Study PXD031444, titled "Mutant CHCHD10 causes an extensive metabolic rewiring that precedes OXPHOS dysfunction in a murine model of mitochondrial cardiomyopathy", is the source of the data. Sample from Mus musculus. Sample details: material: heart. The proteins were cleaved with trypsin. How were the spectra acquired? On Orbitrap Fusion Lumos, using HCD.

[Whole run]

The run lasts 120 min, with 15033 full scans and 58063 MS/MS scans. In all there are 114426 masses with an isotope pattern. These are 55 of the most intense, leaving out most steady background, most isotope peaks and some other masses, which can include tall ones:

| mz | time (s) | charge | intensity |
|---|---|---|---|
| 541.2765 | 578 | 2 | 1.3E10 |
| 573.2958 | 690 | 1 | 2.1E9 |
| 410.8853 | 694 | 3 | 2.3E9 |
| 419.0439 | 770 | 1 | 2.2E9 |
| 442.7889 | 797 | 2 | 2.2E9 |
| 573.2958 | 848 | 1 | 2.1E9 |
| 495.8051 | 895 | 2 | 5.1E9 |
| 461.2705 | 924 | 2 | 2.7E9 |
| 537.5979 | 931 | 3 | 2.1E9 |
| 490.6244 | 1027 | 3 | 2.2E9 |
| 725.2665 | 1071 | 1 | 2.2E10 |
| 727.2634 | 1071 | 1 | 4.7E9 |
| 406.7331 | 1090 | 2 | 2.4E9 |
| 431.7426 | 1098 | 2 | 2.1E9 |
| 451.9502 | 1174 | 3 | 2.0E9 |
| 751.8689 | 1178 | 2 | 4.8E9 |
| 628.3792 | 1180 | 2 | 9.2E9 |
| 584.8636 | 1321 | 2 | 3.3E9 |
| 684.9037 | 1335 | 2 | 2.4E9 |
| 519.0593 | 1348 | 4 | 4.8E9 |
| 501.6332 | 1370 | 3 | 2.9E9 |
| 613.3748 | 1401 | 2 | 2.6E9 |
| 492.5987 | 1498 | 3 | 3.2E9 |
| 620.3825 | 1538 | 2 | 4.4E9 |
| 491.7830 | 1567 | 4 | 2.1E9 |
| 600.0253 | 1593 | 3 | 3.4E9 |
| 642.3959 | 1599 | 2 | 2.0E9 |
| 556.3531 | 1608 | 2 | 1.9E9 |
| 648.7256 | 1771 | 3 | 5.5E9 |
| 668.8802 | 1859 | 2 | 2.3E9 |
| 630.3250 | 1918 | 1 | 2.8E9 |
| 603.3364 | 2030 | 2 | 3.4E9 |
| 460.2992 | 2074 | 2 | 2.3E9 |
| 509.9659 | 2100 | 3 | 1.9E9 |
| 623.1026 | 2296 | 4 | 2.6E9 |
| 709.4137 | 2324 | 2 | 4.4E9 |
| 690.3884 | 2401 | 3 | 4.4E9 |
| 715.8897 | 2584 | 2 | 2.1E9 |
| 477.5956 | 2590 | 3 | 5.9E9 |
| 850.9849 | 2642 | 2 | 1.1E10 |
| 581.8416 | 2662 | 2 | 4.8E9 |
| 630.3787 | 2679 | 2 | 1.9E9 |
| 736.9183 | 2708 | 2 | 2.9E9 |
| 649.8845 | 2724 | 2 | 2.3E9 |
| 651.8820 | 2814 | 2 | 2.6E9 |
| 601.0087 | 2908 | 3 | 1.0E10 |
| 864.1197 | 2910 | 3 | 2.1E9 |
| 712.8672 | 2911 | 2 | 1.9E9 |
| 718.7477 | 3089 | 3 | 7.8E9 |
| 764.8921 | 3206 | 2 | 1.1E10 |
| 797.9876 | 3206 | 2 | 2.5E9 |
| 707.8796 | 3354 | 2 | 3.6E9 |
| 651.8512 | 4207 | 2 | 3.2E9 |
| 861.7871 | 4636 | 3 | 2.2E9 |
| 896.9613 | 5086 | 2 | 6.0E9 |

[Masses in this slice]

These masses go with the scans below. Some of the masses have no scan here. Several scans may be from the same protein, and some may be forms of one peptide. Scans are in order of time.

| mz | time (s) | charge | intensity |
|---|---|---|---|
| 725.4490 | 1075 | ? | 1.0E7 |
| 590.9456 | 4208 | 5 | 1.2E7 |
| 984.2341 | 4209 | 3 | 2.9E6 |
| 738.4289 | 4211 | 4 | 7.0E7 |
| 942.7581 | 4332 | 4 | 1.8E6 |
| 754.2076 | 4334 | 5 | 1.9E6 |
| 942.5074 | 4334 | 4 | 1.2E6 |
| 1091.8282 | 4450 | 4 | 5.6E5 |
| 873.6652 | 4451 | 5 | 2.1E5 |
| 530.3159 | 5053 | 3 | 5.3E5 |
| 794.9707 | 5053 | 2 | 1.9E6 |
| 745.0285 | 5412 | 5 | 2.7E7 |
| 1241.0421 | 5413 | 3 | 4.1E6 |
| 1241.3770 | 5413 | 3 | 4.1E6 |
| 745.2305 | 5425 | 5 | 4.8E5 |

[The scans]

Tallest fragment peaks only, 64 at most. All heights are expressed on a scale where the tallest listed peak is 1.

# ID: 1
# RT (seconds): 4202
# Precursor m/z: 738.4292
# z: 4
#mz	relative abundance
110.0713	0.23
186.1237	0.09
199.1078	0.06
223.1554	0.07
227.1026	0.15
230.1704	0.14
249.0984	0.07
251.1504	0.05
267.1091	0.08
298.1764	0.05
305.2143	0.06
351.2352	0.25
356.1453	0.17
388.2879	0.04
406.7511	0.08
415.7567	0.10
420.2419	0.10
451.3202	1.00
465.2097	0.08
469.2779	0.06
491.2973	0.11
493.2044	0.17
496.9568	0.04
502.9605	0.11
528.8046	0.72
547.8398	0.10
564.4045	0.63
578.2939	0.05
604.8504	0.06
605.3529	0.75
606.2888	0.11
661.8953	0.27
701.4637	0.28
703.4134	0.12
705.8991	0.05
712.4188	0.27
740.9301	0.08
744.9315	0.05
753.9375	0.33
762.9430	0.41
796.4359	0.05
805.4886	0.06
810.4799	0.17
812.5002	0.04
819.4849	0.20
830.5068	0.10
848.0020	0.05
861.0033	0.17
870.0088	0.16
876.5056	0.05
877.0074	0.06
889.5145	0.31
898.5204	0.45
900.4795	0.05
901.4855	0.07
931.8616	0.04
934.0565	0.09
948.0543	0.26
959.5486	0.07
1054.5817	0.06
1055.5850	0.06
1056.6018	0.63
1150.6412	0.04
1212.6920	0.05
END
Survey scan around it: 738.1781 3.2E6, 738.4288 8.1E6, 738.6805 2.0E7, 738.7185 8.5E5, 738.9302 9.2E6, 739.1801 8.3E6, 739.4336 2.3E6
Peptide: [TMTpro]-DEK[TMTpro]LDITTLTGVPEEHIK[TMTpro]
Estimated probability: 99%
Source protein: NADH dehydrogenase [ubiquinone] iron-sulfur protein 4, mitochondrial (Ndufs4, Q9CXZ1)
Interpreted peaks: 110.0713 (Imm-H), 199.1078 (int. PE-CO), 223.1554 (int. HI-CO), 227.1026 (int. PE), 249.0984 (int. EH-H2O), 251.1504 (int. HI), 267.1091 (int. EH), 305.2143 (cleaved tag), 351.2352 (y3²⁺), 356.1453 (int. PEE), 406.7511 (y4-H2O²⁺), 415.7567 (y4²⁺), 420.2419 (b1), 451.3202 (y1), 491.2973 (b3²⁺), 493.2044 (int. PEEH), 528.8046 (y6²⁺), 547.8398 (b4²⁺), 564.4045 (y2), 605.3529 (b5²⁺), 606.2888 (int. PEEHI), 661.8953 (b6²⁺), 701.4637 (y3), 703.4134 (b7-H2O²⁺), 712.4188 (b7²⁺), 753.9375 (b8-H2O²⁺), 762.9430 (b8²⁺), 796.4359 (b16³⁺), 810.4799 (b9-H2O²⁺), 812.5002 (y4-H2O), 819.4849 (b9²⁺), 830.5068 (y4), 861.0033 (b10-H2O²⁺), 870.0088 (b10²⁺), 889.5145 (b11-H2O²⁺), 898.5204 (b11²⁺), 948.0543 (b12²⁺), 959.5486 (y5), 1056.6018 (y6), 1212.6920 (y8)

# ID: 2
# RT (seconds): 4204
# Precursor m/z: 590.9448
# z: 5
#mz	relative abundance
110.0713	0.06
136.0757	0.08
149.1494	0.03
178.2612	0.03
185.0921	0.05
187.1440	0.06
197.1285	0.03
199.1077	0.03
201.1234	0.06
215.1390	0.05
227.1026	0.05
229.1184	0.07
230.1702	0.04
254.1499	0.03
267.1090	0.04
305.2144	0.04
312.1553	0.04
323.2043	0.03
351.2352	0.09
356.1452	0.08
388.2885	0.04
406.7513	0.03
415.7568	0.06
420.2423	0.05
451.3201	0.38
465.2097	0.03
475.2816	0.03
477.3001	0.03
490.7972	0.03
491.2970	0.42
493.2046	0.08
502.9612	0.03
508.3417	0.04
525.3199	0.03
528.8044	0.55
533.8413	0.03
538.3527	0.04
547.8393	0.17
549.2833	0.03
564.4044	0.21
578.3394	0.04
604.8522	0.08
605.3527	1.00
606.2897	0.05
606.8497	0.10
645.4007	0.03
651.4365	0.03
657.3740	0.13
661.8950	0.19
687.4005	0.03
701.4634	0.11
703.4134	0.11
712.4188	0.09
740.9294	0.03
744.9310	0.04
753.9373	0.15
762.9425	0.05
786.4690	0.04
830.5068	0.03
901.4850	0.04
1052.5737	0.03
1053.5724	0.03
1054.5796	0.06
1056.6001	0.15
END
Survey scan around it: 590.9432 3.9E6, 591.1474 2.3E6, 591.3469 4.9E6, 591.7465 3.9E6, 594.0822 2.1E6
Same neutral mass as scan 1, at another charge and at about the same time. Shared peaks include scan 1's y1, y2, y3, y3²⁺, y4, y4²⁺, y6 and y6²⁺.
Peptide: [TMTpro]-DEK[TMTpro]LDITTLTGVPEEHIK[TMTpro]
Estimated probability: 99%
Source protein: NADH dehydrogenase [ubiquinone] iron-sulfur protein 4, mitochondrial (Ndufs4, Q9CXZ1)
Interpreted peaks: 110.0713 (Imm-H), 187.1440 (int. IT-CO), 197.1285 (int. VP), 199.1077 (int. PE-CO), 201.1234 (int. LD-CO), 215.1390 (int. IT), 227.1026 (int. PE), 229.1184 (int. LD), 254.1499 (int. GVP), 267.1090 (int. EH), 305.2144 (cleaved tag), 351.2352 (y3²⁺), 356.1452 (int. PEE), 406.7513 (y4-H2O²⁺), 415.7568 (y4²⁺), 420.2423 (b1), 451.3201 (y1), 491.2970 (b3²⁺), 493.2046 (int. PEEH), 528.8044 (y6²⁺), 547.8393 (b4²⁺), 549.2833 (b2), 564.4044 (y2), 578.3394 (y7²⁺), 605.3527 (b5²⁺), 606.2897 (int. PEEHI), 606.8497 (y8²⁺), 657.3740 (y9²⁺), 661.8950 (b6²⁺), 701.4634 (y3), 703.4134 (b7-H2O²⁺), 712.4188 (b7²⁺), 753.9373 (b8-H2O²⁺), 762.9425 (b8²⁺), 830.5068 (y4), 1056.6001 (y6)

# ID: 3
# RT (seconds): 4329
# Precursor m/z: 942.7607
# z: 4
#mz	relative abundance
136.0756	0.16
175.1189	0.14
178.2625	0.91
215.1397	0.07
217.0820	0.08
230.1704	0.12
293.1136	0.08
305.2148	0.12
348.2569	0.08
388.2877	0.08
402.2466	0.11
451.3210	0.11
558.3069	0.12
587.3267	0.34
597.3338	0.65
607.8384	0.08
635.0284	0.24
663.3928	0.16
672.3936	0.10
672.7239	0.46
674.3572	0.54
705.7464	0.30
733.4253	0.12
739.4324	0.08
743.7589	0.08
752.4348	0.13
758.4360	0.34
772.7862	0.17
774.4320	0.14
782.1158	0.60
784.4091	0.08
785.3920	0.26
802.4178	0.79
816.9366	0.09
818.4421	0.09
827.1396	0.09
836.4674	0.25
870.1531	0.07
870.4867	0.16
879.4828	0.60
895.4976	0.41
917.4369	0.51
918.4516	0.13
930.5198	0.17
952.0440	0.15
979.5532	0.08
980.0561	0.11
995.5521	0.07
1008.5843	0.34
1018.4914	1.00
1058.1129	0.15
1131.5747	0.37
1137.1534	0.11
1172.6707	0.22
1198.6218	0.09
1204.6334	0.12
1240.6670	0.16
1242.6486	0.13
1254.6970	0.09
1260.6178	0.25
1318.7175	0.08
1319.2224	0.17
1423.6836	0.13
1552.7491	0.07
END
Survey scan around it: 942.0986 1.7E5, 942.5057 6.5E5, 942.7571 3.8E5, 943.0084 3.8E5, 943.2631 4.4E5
Peptide: [TMTpro]-C[Carbamidomethyl]LREEIHK[TMTpro]DLLVTGAYEITDQSGGAGGLR selected as M+1
Estimated probability: 99%
Source protein: Transmembrane emp24 domain-containing protein 10 (Tmed10, Q9D1D4)
Interpreted peaks: 136.0756 (Imm-Y), 175.1189 (y1), 215.1397 (int. IT), 217.0820 (int. TD), 293.1136 (int. YE), 305.2148 (cleaved tag), 402.2466 (y4), 587.3267 (y7), 597.3338 (b9³⁺), 635.0284 (b10³⁺), 672.7239 (b11³⁺), 674.3572 (y8), 705.7464 (b12³⁺), 739.4324 (b13³⁺), 758.4360 (b14³⁺), 782.1158 (b15³⁺), 784.4091 (y9-H2O), 785.3920 (y9-NH3), 802.4178 (y9), 836.4674 (b16³⁺), 879.4828 (b17³⁺), 895.4976 (b9²⁺), 917.4369 (y10), 952.0440 (b10²⁺), 1008.5843 (b11²⁺), 1018.4914 (y11), 1058.1129 (b12²⁺), 1131.5747 (y12), 1137.1534 (b14²⁺), 1172.6707 (b15²⁺), 1242.6486 (b7), 1260.6178 (y13), 1318.7175 (b17²⁺), 1319.2224 (b17²⁺ 13C), 1423.6836 (y14)

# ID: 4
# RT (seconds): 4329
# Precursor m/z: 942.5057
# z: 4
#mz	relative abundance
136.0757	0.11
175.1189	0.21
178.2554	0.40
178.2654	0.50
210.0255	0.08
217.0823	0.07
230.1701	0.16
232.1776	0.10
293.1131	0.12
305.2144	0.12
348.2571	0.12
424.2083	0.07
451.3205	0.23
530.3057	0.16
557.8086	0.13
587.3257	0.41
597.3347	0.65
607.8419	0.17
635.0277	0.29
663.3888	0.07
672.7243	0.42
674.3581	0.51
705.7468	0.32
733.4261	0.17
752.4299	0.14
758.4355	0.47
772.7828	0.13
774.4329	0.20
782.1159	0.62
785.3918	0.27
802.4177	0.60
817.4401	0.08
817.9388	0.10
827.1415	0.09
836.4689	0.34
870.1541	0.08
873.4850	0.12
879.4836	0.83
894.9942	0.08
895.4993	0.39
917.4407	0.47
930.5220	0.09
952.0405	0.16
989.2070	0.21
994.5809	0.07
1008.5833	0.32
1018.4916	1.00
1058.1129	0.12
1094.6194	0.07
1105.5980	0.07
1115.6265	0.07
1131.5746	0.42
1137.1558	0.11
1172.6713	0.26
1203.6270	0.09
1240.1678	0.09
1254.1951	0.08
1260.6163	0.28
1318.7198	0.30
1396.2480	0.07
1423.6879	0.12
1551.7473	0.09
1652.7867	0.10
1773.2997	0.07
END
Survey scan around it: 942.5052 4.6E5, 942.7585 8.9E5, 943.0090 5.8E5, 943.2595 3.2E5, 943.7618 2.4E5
Peptide: [TMTpro]-C[Carbamidomethyl]LREEIHK[TMTpro]DLLVTGAYEITDQSGGAGGLR
Estimated probability: 99%
Source protein: Transmembrane emp24 domain-containing protein 10 (Tmed10, Q9D1D4)
Interpreted peaks: 136.0757 (Imm-Y), 175.1189 (y1), 217.0823 (int. TD), 293.1131 (int. YE), 305.2144 (cleaved tag), 530.3057 (y6), 587.3257 (y7), 597.3347 (b9³⁺), 635.0277 (b10³⁺), 672.7243 (b11³⁺), 674.3581 (y8), 705.7468 (b12³⁺), 758.4355 (b14³⁺), 782.1159 (b15³⁺), 785.3918 (y9-NH3), 802.4177 (y9), 836.4689 (b16³⁺), 879.4836 (b17³⁺), 895.4993 (b9²⁺), 917.4407 (y10), 952.0405 (b10²⁺), 989.2070 (b20³⁺), 1008.5833 (b11²⁺), 1018.4916 (y11), 1058.1129 (b12²⁺), 1105.5980 (b6), 1131.5746 (y12), 1137.1558 (b14²⁺), 1172.6713 (b15²⁺), 1254.1951 (b16²⁺), 1260.6163 (y13), 1318.7198 (b17²⁺), 1423.6879 (y14), 1551.7473 (y16), 1652.7867 (y17)

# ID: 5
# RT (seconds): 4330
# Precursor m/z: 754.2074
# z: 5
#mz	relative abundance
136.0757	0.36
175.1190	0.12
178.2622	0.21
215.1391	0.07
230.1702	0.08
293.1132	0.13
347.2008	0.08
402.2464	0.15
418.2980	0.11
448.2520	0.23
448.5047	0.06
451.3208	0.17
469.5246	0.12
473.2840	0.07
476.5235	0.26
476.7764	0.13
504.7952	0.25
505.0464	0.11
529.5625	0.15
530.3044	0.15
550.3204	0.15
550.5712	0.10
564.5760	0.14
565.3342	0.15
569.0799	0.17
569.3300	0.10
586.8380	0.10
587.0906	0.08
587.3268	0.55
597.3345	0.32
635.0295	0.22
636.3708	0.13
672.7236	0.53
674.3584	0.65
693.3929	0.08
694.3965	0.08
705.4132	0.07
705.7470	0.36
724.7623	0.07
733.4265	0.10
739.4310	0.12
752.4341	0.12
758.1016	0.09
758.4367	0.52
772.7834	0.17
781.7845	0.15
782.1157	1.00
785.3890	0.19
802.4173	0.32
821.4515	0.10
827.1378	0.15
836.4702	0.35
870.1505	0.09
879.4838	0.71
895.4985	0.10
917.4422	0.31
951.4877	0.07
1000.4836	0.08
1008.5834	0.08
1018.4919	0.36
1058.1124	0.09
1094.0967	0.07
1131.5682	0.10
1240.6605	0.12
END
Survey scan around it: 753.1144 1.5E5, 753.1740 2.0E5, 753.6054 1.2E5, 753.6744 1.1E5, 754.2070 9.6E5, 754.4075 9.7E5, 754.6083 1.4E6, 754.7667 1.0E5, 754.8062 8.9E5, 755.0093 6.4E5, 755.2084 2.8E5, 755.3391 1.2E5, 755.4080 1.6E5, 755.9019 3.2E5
Same neutral mass as scan 4, in a different charge state and at about the same time. Recurring here: that scan's y1, y6, y7, y8, y9, y10, y11 and y12.
Peptide: [TMTpro]-C[Carbamidomethyl]LREEIHK[TMTpro]DLLVTGAYEITDQSGGAGGLR
Estimated probability: 99%
Source protein: Transmembrane emp24 domain-containing protein 10 (Tmed10, Q9D1D4)
Interpreted peaks: 136.0757 (Imm-Y), 175.1190 (y1), 215.1391 (int. IT), 293.1132 (int. YE), 402.2464 (y4), 473.2840 (y5), 530.3044 (y6), 587.3268 (y7), 597.3345 (b9³⁺), 635.0295 (b10³⁺), 672.7236 (b11³⁺), 674.3584 (y8), 705.7470 (b12³⁺), 739.4310 (b13³⁺), 758.4367 (b14³⁺), 782.1157 (b15³⁺), 785.3890 (y9-NH3), 802.4173 (y9), 836.4702 (b16³⁺), 879.4838 (b17³⁺), 895.4985 (b9²⁺), 917.4422 (y10), 1000.4836 (y11-H2O), 1008.5834 (b11²⁺), 1018.4919 (y11), 1058.1124 (b12²⁺), 1131.5682 (y12)

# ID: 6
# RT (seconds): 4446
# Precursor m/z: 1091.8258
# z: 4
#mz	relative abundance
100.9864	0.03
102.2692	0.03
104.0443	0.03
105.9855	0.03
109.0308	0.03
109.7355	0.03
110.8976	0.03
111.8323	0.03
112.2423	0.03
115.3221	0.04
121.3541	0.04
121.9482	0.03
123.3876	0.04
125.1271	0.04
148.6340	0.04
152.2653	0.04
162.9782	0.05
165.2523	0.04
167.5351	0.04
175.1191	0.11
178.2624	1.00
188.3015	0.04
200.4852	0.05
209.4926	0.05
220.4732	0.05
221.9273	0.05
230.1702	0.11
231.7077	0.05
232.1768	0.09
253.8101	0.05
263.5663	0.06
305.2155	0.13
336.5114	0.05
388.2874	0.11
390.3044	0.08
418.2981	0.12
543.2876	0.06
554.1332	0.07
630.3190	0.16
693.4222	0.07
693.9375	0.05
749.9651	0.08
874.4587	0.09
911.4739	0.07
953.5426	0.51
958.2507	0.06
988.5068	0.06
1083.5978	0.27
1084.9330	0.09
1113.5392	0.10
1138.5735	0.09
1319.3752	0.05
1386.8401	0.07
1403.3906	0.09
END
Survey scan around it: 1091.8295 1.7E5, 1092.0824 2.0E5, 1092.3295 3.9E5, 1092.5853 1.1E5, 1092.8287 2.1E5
Peptide: [TMTpro]-ISENYSDK[TMTpro]SDVENADESSSSILK[TMTpro]PLISPAAER
Estimated probability: 90%
Source protein: Electrogenic sodium bicarbonate cotransporter 1 (Slc4a4, O88343)
Interpreted peaks: 175.1191 (y1), 305.2155 (cleaved tag), 390.3044 (a1), 418.2981 (b1), 543.2876 (y5), 630.3190 (y6), 693.4222 (y10²⁺), 749.9651 (y11²⁺), 874.4587 (b10²⁺), 911.4739 (b5), 953.5426 (y9), 988.5068 (b12²⁺), 1113.5392 (b7), 1138.5735 (b15²⁺)

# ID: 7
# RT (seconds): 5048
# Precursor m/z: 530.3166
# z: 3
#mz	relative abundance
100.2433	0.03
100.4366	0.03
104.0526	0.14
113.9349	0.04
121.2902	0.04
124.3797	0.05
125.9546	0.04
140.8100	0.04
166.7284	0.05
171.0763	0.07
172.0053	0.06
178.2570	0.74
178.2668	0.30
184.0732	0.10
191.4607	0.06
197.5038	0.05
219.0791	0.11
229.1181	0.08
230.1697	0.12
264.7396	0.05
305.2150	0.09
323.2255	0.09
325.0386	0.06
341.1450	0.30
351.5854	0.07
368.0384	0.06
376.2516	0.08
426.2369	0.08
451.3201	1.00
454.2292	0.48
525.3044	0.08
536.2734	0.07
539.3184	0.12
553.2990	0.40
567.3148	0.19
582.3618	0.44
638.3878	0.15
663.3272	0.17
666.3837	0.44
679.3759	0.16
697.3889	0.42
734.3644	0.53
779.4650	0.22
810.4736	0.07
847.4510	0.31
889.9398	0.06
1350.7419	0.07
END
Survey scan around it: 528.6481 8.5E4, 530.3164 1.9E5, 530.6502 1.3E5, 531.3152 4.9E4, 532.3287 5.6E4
Peptide: IPDQLVILDMK[TMTpro]
Estimated probability: 99%
Source protein: Transmembrane emp24 domain-containing protein 10 (Tmed10, Q9D1D4)
Interpreted peaks: 104.0526 (Imm-M), 229.1181 (int. LD), 305.2150 (cleaved tag), 341.1450 (int. PDQ), 426.2369 (a4), 451.3201 (y1), 454.2292 (b4), 539.3184 (a5), 553.2990 (int. PDQLV), 567.3148 (b5), 582.3618 (y2), 638.3878 (a6), 666.3837 (b6), 679.3759 (y3-H2O), 697.3889 (y3), 779.4650 (b7), 810.4736 (y4)

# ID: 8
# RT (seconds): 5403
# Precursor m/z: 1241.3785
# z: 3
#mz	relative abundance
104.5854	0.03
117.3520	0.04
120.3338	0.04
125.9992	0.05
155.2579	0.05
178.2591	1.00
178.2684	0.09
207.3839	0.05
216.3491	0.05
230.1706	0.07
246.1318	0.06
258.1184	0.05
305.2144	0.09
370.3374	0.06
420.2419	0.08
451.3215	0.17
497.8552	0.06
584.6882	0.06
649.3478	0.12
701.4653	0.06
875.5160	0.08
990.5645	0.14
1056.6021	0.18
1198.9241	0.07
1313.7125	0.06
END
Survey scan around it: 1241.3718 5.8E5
Peptide: [TMTpro]-DTQLITVDEK[TMTpro]LDITTLTGVPEEHIK[TMTpro] selected as M+1
Estimated probability: 90%
Source protein: NADH dehydrogenase [ubiquinone] iron-sulfur protein 4, mitochondrial (Ndufs4, Q9CXZ1)
Interpreted peaks: 305.2144 (cleaved tag), 420.2419 (b1), 451.3215 (y1), 649.3478 (b3), 701.4653 (y3), 875.5160 (b5), 990.5645 (b12²⁺), 1056.6021 (y6)

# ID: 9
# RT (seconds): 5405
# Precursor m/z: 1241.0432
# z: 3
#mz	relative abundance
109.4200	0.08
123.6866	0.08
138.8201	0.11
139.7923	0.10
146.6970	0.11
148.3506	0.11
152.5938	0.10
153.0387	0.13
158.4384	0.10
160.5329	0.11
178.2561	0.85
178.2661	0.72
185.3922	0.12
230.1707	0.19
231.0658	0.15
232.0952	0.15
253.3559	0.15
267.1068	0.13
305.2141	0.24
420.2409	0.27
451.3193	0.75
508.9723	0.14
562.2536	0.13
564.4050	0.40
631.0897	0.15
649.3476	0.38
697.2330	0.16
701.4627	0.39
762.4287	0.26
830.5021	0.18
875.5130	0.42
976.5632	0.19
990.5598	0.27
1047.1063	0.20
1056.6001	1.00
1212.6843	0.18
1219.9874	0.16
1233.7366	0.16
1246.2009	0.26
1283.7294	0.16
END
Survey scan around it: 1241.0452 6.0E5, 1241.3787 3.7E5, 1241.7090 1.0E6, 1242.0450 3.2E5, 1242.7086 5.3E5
Compared with scan 1, this peptide measures about 770.42 Da heavier. The peaks in common include scan 1's b1, y1, y2, y3, y4, y6 and y8. Moved by the same mass, divided by the ion's charge: that scan's b5²⁺ to 990.5598 (b12²⁺ here), b6²⁺ to 1047.1063 (b13²⁺ here), b11²⁺ to 1283.7294 (b18²⁺ here).
Peptide: [TMTpro]-DTQLITVDEK[TMTpro]LDITTLTGVPEEHIK[TMTpro]
Estimated probability: 99%
Source protein: NADH dehydrogenase [ubiquinone] iron-sulfur protein 4, mitochondrial (Ndufs4, Q9CXZ1)
Interpreted peaks: 267.1068 (int. EH), 305.2141 (cleaved tag), 420.2409 (b1), 451.3193 (y1), 564.4050 (y2), 649.3476 (b3), 701.4627 (y3), 762.4287 (b4), 830.5021 (y4), 875.5130 (b5), 976.5632 (b6), 990.5598 (b12²⁺), 1047.1063 (b13²⁺), 1056.6001 (y6), 1212.6843 (y8), 1246.2009 (b17-H2O²⁺), 1283.7294 (b18²⁺)

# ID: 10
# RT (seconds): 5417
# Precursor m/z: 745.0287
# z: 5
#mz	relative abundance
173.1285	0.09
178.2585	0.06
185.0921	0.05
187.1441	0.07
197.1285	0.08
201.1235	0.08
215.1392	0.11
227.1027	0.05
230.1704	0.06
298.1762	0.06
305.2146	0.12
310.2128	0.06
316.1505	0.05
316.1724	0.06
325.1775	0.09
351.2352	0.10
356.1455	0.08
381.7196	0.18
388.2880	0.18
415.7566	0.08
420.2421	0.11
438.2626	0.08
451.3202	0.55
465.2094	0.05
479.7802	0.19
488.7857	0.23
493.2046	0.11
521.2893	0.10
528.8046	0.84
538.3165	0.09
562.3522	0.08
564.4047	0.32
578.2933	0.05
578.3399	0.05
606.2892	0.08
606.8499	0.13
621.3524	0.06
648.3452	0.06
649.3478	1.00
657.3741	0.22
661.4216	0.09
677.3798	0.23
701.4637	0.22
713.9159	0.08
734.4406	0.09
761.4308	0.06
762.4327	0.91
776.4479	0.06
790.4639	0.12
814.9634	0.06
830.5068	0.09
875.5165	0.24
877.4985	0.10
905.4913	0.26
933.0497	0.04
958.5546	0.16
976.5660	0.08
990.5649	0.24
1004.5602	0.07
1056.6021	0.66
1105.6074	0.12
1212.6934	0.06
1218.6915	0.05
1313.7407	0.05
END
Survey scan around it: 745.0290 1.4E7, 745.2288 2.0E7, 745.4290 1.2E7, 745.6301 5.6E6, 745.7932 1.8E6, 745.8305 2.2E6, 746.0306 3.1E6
The same neutral mass as scan 9, in a different charge state and at about the same time. Shared peaks include that scan's b6, b12²⁺, y1, y2, y3, y4, y6 and y8.
Peptide: [TMTpro]-DTQLITVDEK[TMTpro]LDITTLTGVPEEHIK[TMTpro]
Estimated probability: 99%
Source protein: NADH dehydrogenase [ubiquinone] iron-sulfur protein 4, mitochondrial (Ndufs4, Q9CXZ1)
Interpreted peaks: 173.1285 (int. TV-CO), 187.1441 (int. IT-CO), 197.1285 (int. VP), 201.1235 (int. TV), 215.1392 (int. IT), 227.1027 (int. PE), 305.2146 (cleaved tag), 316.1505 (int. TVD), 351.2352 (y3²⁺), 356.1455 (int. PEE), 415.7566 (y4²⁺), 420.2421 (b1), 451.3202 (y1), 493.2046 (int. PEEH), 521.2893 (b2), 528.8046 (y6²⁺), 562.3522 (int. EK[TMTpro]), 564.4047 (y2), 578.3399 (y7²⁺), 606.2892 (int. PEEHI), 606.8499 (y8²⁺), 621.3524 (a3), 649.3478 (b3), 657.3741 (y9²⁺), 661.4216 (int. K[TMTpro]LD), 677.3798 (int. DEK[TMTpro]), 701.4637 (y3), 713.9159 (y10²⁺), 734.4406 (a4), 762.4327 (b4), 776.4479 (int. VDEK[TMTpro]), 790.4639 (int. DEK[TMTpro]L), 814.9634 (y12²⁺), 830.5068 (y4), 875.5165 (b5), 933.0497 (b11²⁺), 958.5546 (b6-H2O), 976.5660 (b6), 990.5649 (b12²⁺), 1056.6021 (y6), 1212.6934 (y8), 1313.7407 (y9)

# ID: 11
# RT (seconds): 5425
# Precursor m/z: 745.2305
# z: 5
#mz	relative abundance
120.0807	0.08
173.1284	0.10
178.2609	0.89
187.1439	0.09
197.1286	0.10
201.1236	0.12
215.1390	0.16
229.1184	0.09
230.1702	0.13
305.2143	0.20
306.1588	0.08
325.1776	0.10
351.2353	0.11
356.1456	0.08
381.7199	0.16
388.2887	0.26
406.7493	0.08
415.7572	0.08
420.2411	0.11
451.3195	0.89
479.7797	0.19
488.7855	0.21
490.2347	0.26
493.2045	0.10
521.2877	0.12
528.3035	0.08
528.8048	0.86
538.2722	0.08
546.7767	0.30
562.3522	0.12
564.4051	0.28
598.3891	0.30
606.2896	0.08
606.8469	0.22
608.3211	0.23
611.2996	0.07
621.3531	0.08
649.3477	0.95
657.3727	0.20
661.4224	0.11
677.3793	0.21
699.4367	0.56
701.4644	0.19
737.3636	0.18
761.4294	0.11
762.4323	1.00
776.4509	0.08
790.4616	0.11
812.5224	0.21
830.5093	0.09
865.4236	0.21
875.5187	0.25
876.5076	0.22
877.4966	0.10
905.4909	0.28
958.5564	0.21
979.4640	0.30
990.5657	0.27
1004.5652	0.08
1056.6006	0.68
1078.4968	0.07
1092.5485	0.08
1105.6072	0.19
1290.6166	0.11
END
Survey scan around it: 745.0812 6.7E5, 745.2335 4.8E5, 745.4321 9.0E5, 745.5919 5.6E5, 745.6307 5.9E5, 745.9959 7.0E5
Peptide: [TMTpro]-DTQLITVDEK[TMTpro]LDITTLTGVPEEHIK[TMTpro] selected as M+1
Estimated probability: 99%
Source protein: NADH dehydrogenase [ubiquinone] iron-sulfur protein 4, mitochondrial (Ndufs4, Q9CXZ1)
Interpreted peaks: 173.1284 (int. TV-CO), 187.1439 (int. IT-CO), 197.1286 (int. VP), 201.1236 (int. TV), 215.1390 (int. IT), 229.1184 (int. LD), 305.2143 (cleaved tag), 351.2353 (y3²⁺), 356.1456 (int. PEE), 406.7493 (y4-H2O²⁺), 415.7572 (y4²⁺), 420.2411 (b1), 451.3195 (y1), 493.2045 (int. PEEH), 521.2877 (b2), 528.8048 (y6²⁺), 562.3522 (int. EK[TMTpro]), 564.4051 (y2), 606.2896 (int. PEEHI), 606.8469 (y8²⁺), 621.3531 (a3), 649.3477 (b3), 657.3727 (y9²⁺), 661.4224 (int. K[TMTpro]LD), 677.3793 (int. DEK[TMTpro]), 701.4644 (y3), 762.4323 (b4), 776.4509 (int. VDEK[TMTpro]), 790.4616 (int. DEK[TMTpro]L), 830.5093 (y4), 875.5187 (b5), 876.5076 (b10²⁺), 958.5564 (b6-H2O), 990.5657 (b12²⁺), 1056.6006 (y6)

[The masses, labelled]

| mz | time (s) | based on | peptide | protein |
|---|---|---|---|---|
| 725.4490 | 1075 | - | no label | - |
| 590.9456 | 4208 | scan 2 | [TMTpro]-DEK[TMTpro]LDITTLTGVPEEHIK[TMTpro] | Ndufs4 |
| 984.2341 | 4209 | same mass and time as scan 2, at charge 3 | [TMTpro]-DEK[TMTpro]LDITTLTGVPEEHIK[TMTpro] | Ndufs4 |
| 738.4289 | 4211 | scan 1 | [TMTpro]-DEK[TMTpro]LDITTLTGVPEEHIK[TMTpro] | Ndufs4 |
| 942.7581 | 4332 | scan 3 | [TMTpro]-C[Carbamidomethyl]LREEIHK[TMTpro]DLLVTGAYEITDQSGGAGGLR selected as M+1 | Tmed10 |
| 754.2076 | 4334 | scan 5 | [TMTpro]-C[Carbamidomethyl]LREEIHK[TMTpro]DLLVTGAYEITDQSGGAGGLR | Tmed10 |
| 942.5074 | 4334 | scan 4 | [TMTpro]-C[Carbamidomethyl]LREEIHK[TMTpro]DLLVTGAYEITDQSGGAGGLR | Tmed10 |
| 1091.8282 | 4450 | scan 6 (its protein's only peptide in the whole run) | [TMTpro]-ISENYSDK[TMTpro]SDVENADESSSSILK[TMTpro]PLISPAAER | Slc4a4 (rests on one peptide) |
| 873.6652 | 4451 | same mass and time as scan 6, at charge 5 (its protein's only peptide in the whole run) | [TMTpro]-ISENYSDK[TMTpro]SDVENADESSSSILK[TMTpro]PLISPAAER | Slc4a4 (rests on one peptide) |
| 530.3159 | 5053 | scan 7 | IPDQLVILDMK[TMTpro] | Tmed10 |
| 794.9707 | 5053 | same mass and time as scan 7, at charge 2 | IPDQLVILDMK[TMTpro] | Tmed10 |
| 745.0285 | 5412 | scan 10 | [TMTpro]-DTQLITVDEK[TMTpro]LDITTLTGVPEEHIK[TMTpro] | Ndufs4 |
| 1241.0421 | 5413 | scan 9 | [TMTpro]-DTQLITVDEK[TMTpro]LDITTLTGVPEEHIK[TMTpro] | Ndufs4 |
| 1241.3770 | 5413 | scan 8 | [TMTpro]-DTQLITVDEK[TMTpro]LDITTLTGVPEEHIK[TMTpro] selected as M+1 | Ndufs4 |
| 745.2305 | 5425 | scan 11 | [TMTpro]-DTQLITVDEK[TMTpro]LDITTLTGVPEEHIK[TMTpro] selected as M+1 | Ndufs4 |

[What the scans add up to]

- Scans 1, 2, 8, 9, 10 and 11: 2 peptides of NADH dehydrogenase [ubiquinone] iron-sulfur protein 4, mitochondrial (Ndufs4, Q9CXZ1). These scans cover residues 49-73 of its 175 residues.
- Scans 3, 4, 5 and 7: 2 peptides of Transmembrane emp24 domain-containing protein 10 (Tmed10, Q9D1D4). These scans cover residues 43-71 and 117-127 of its 219 residues.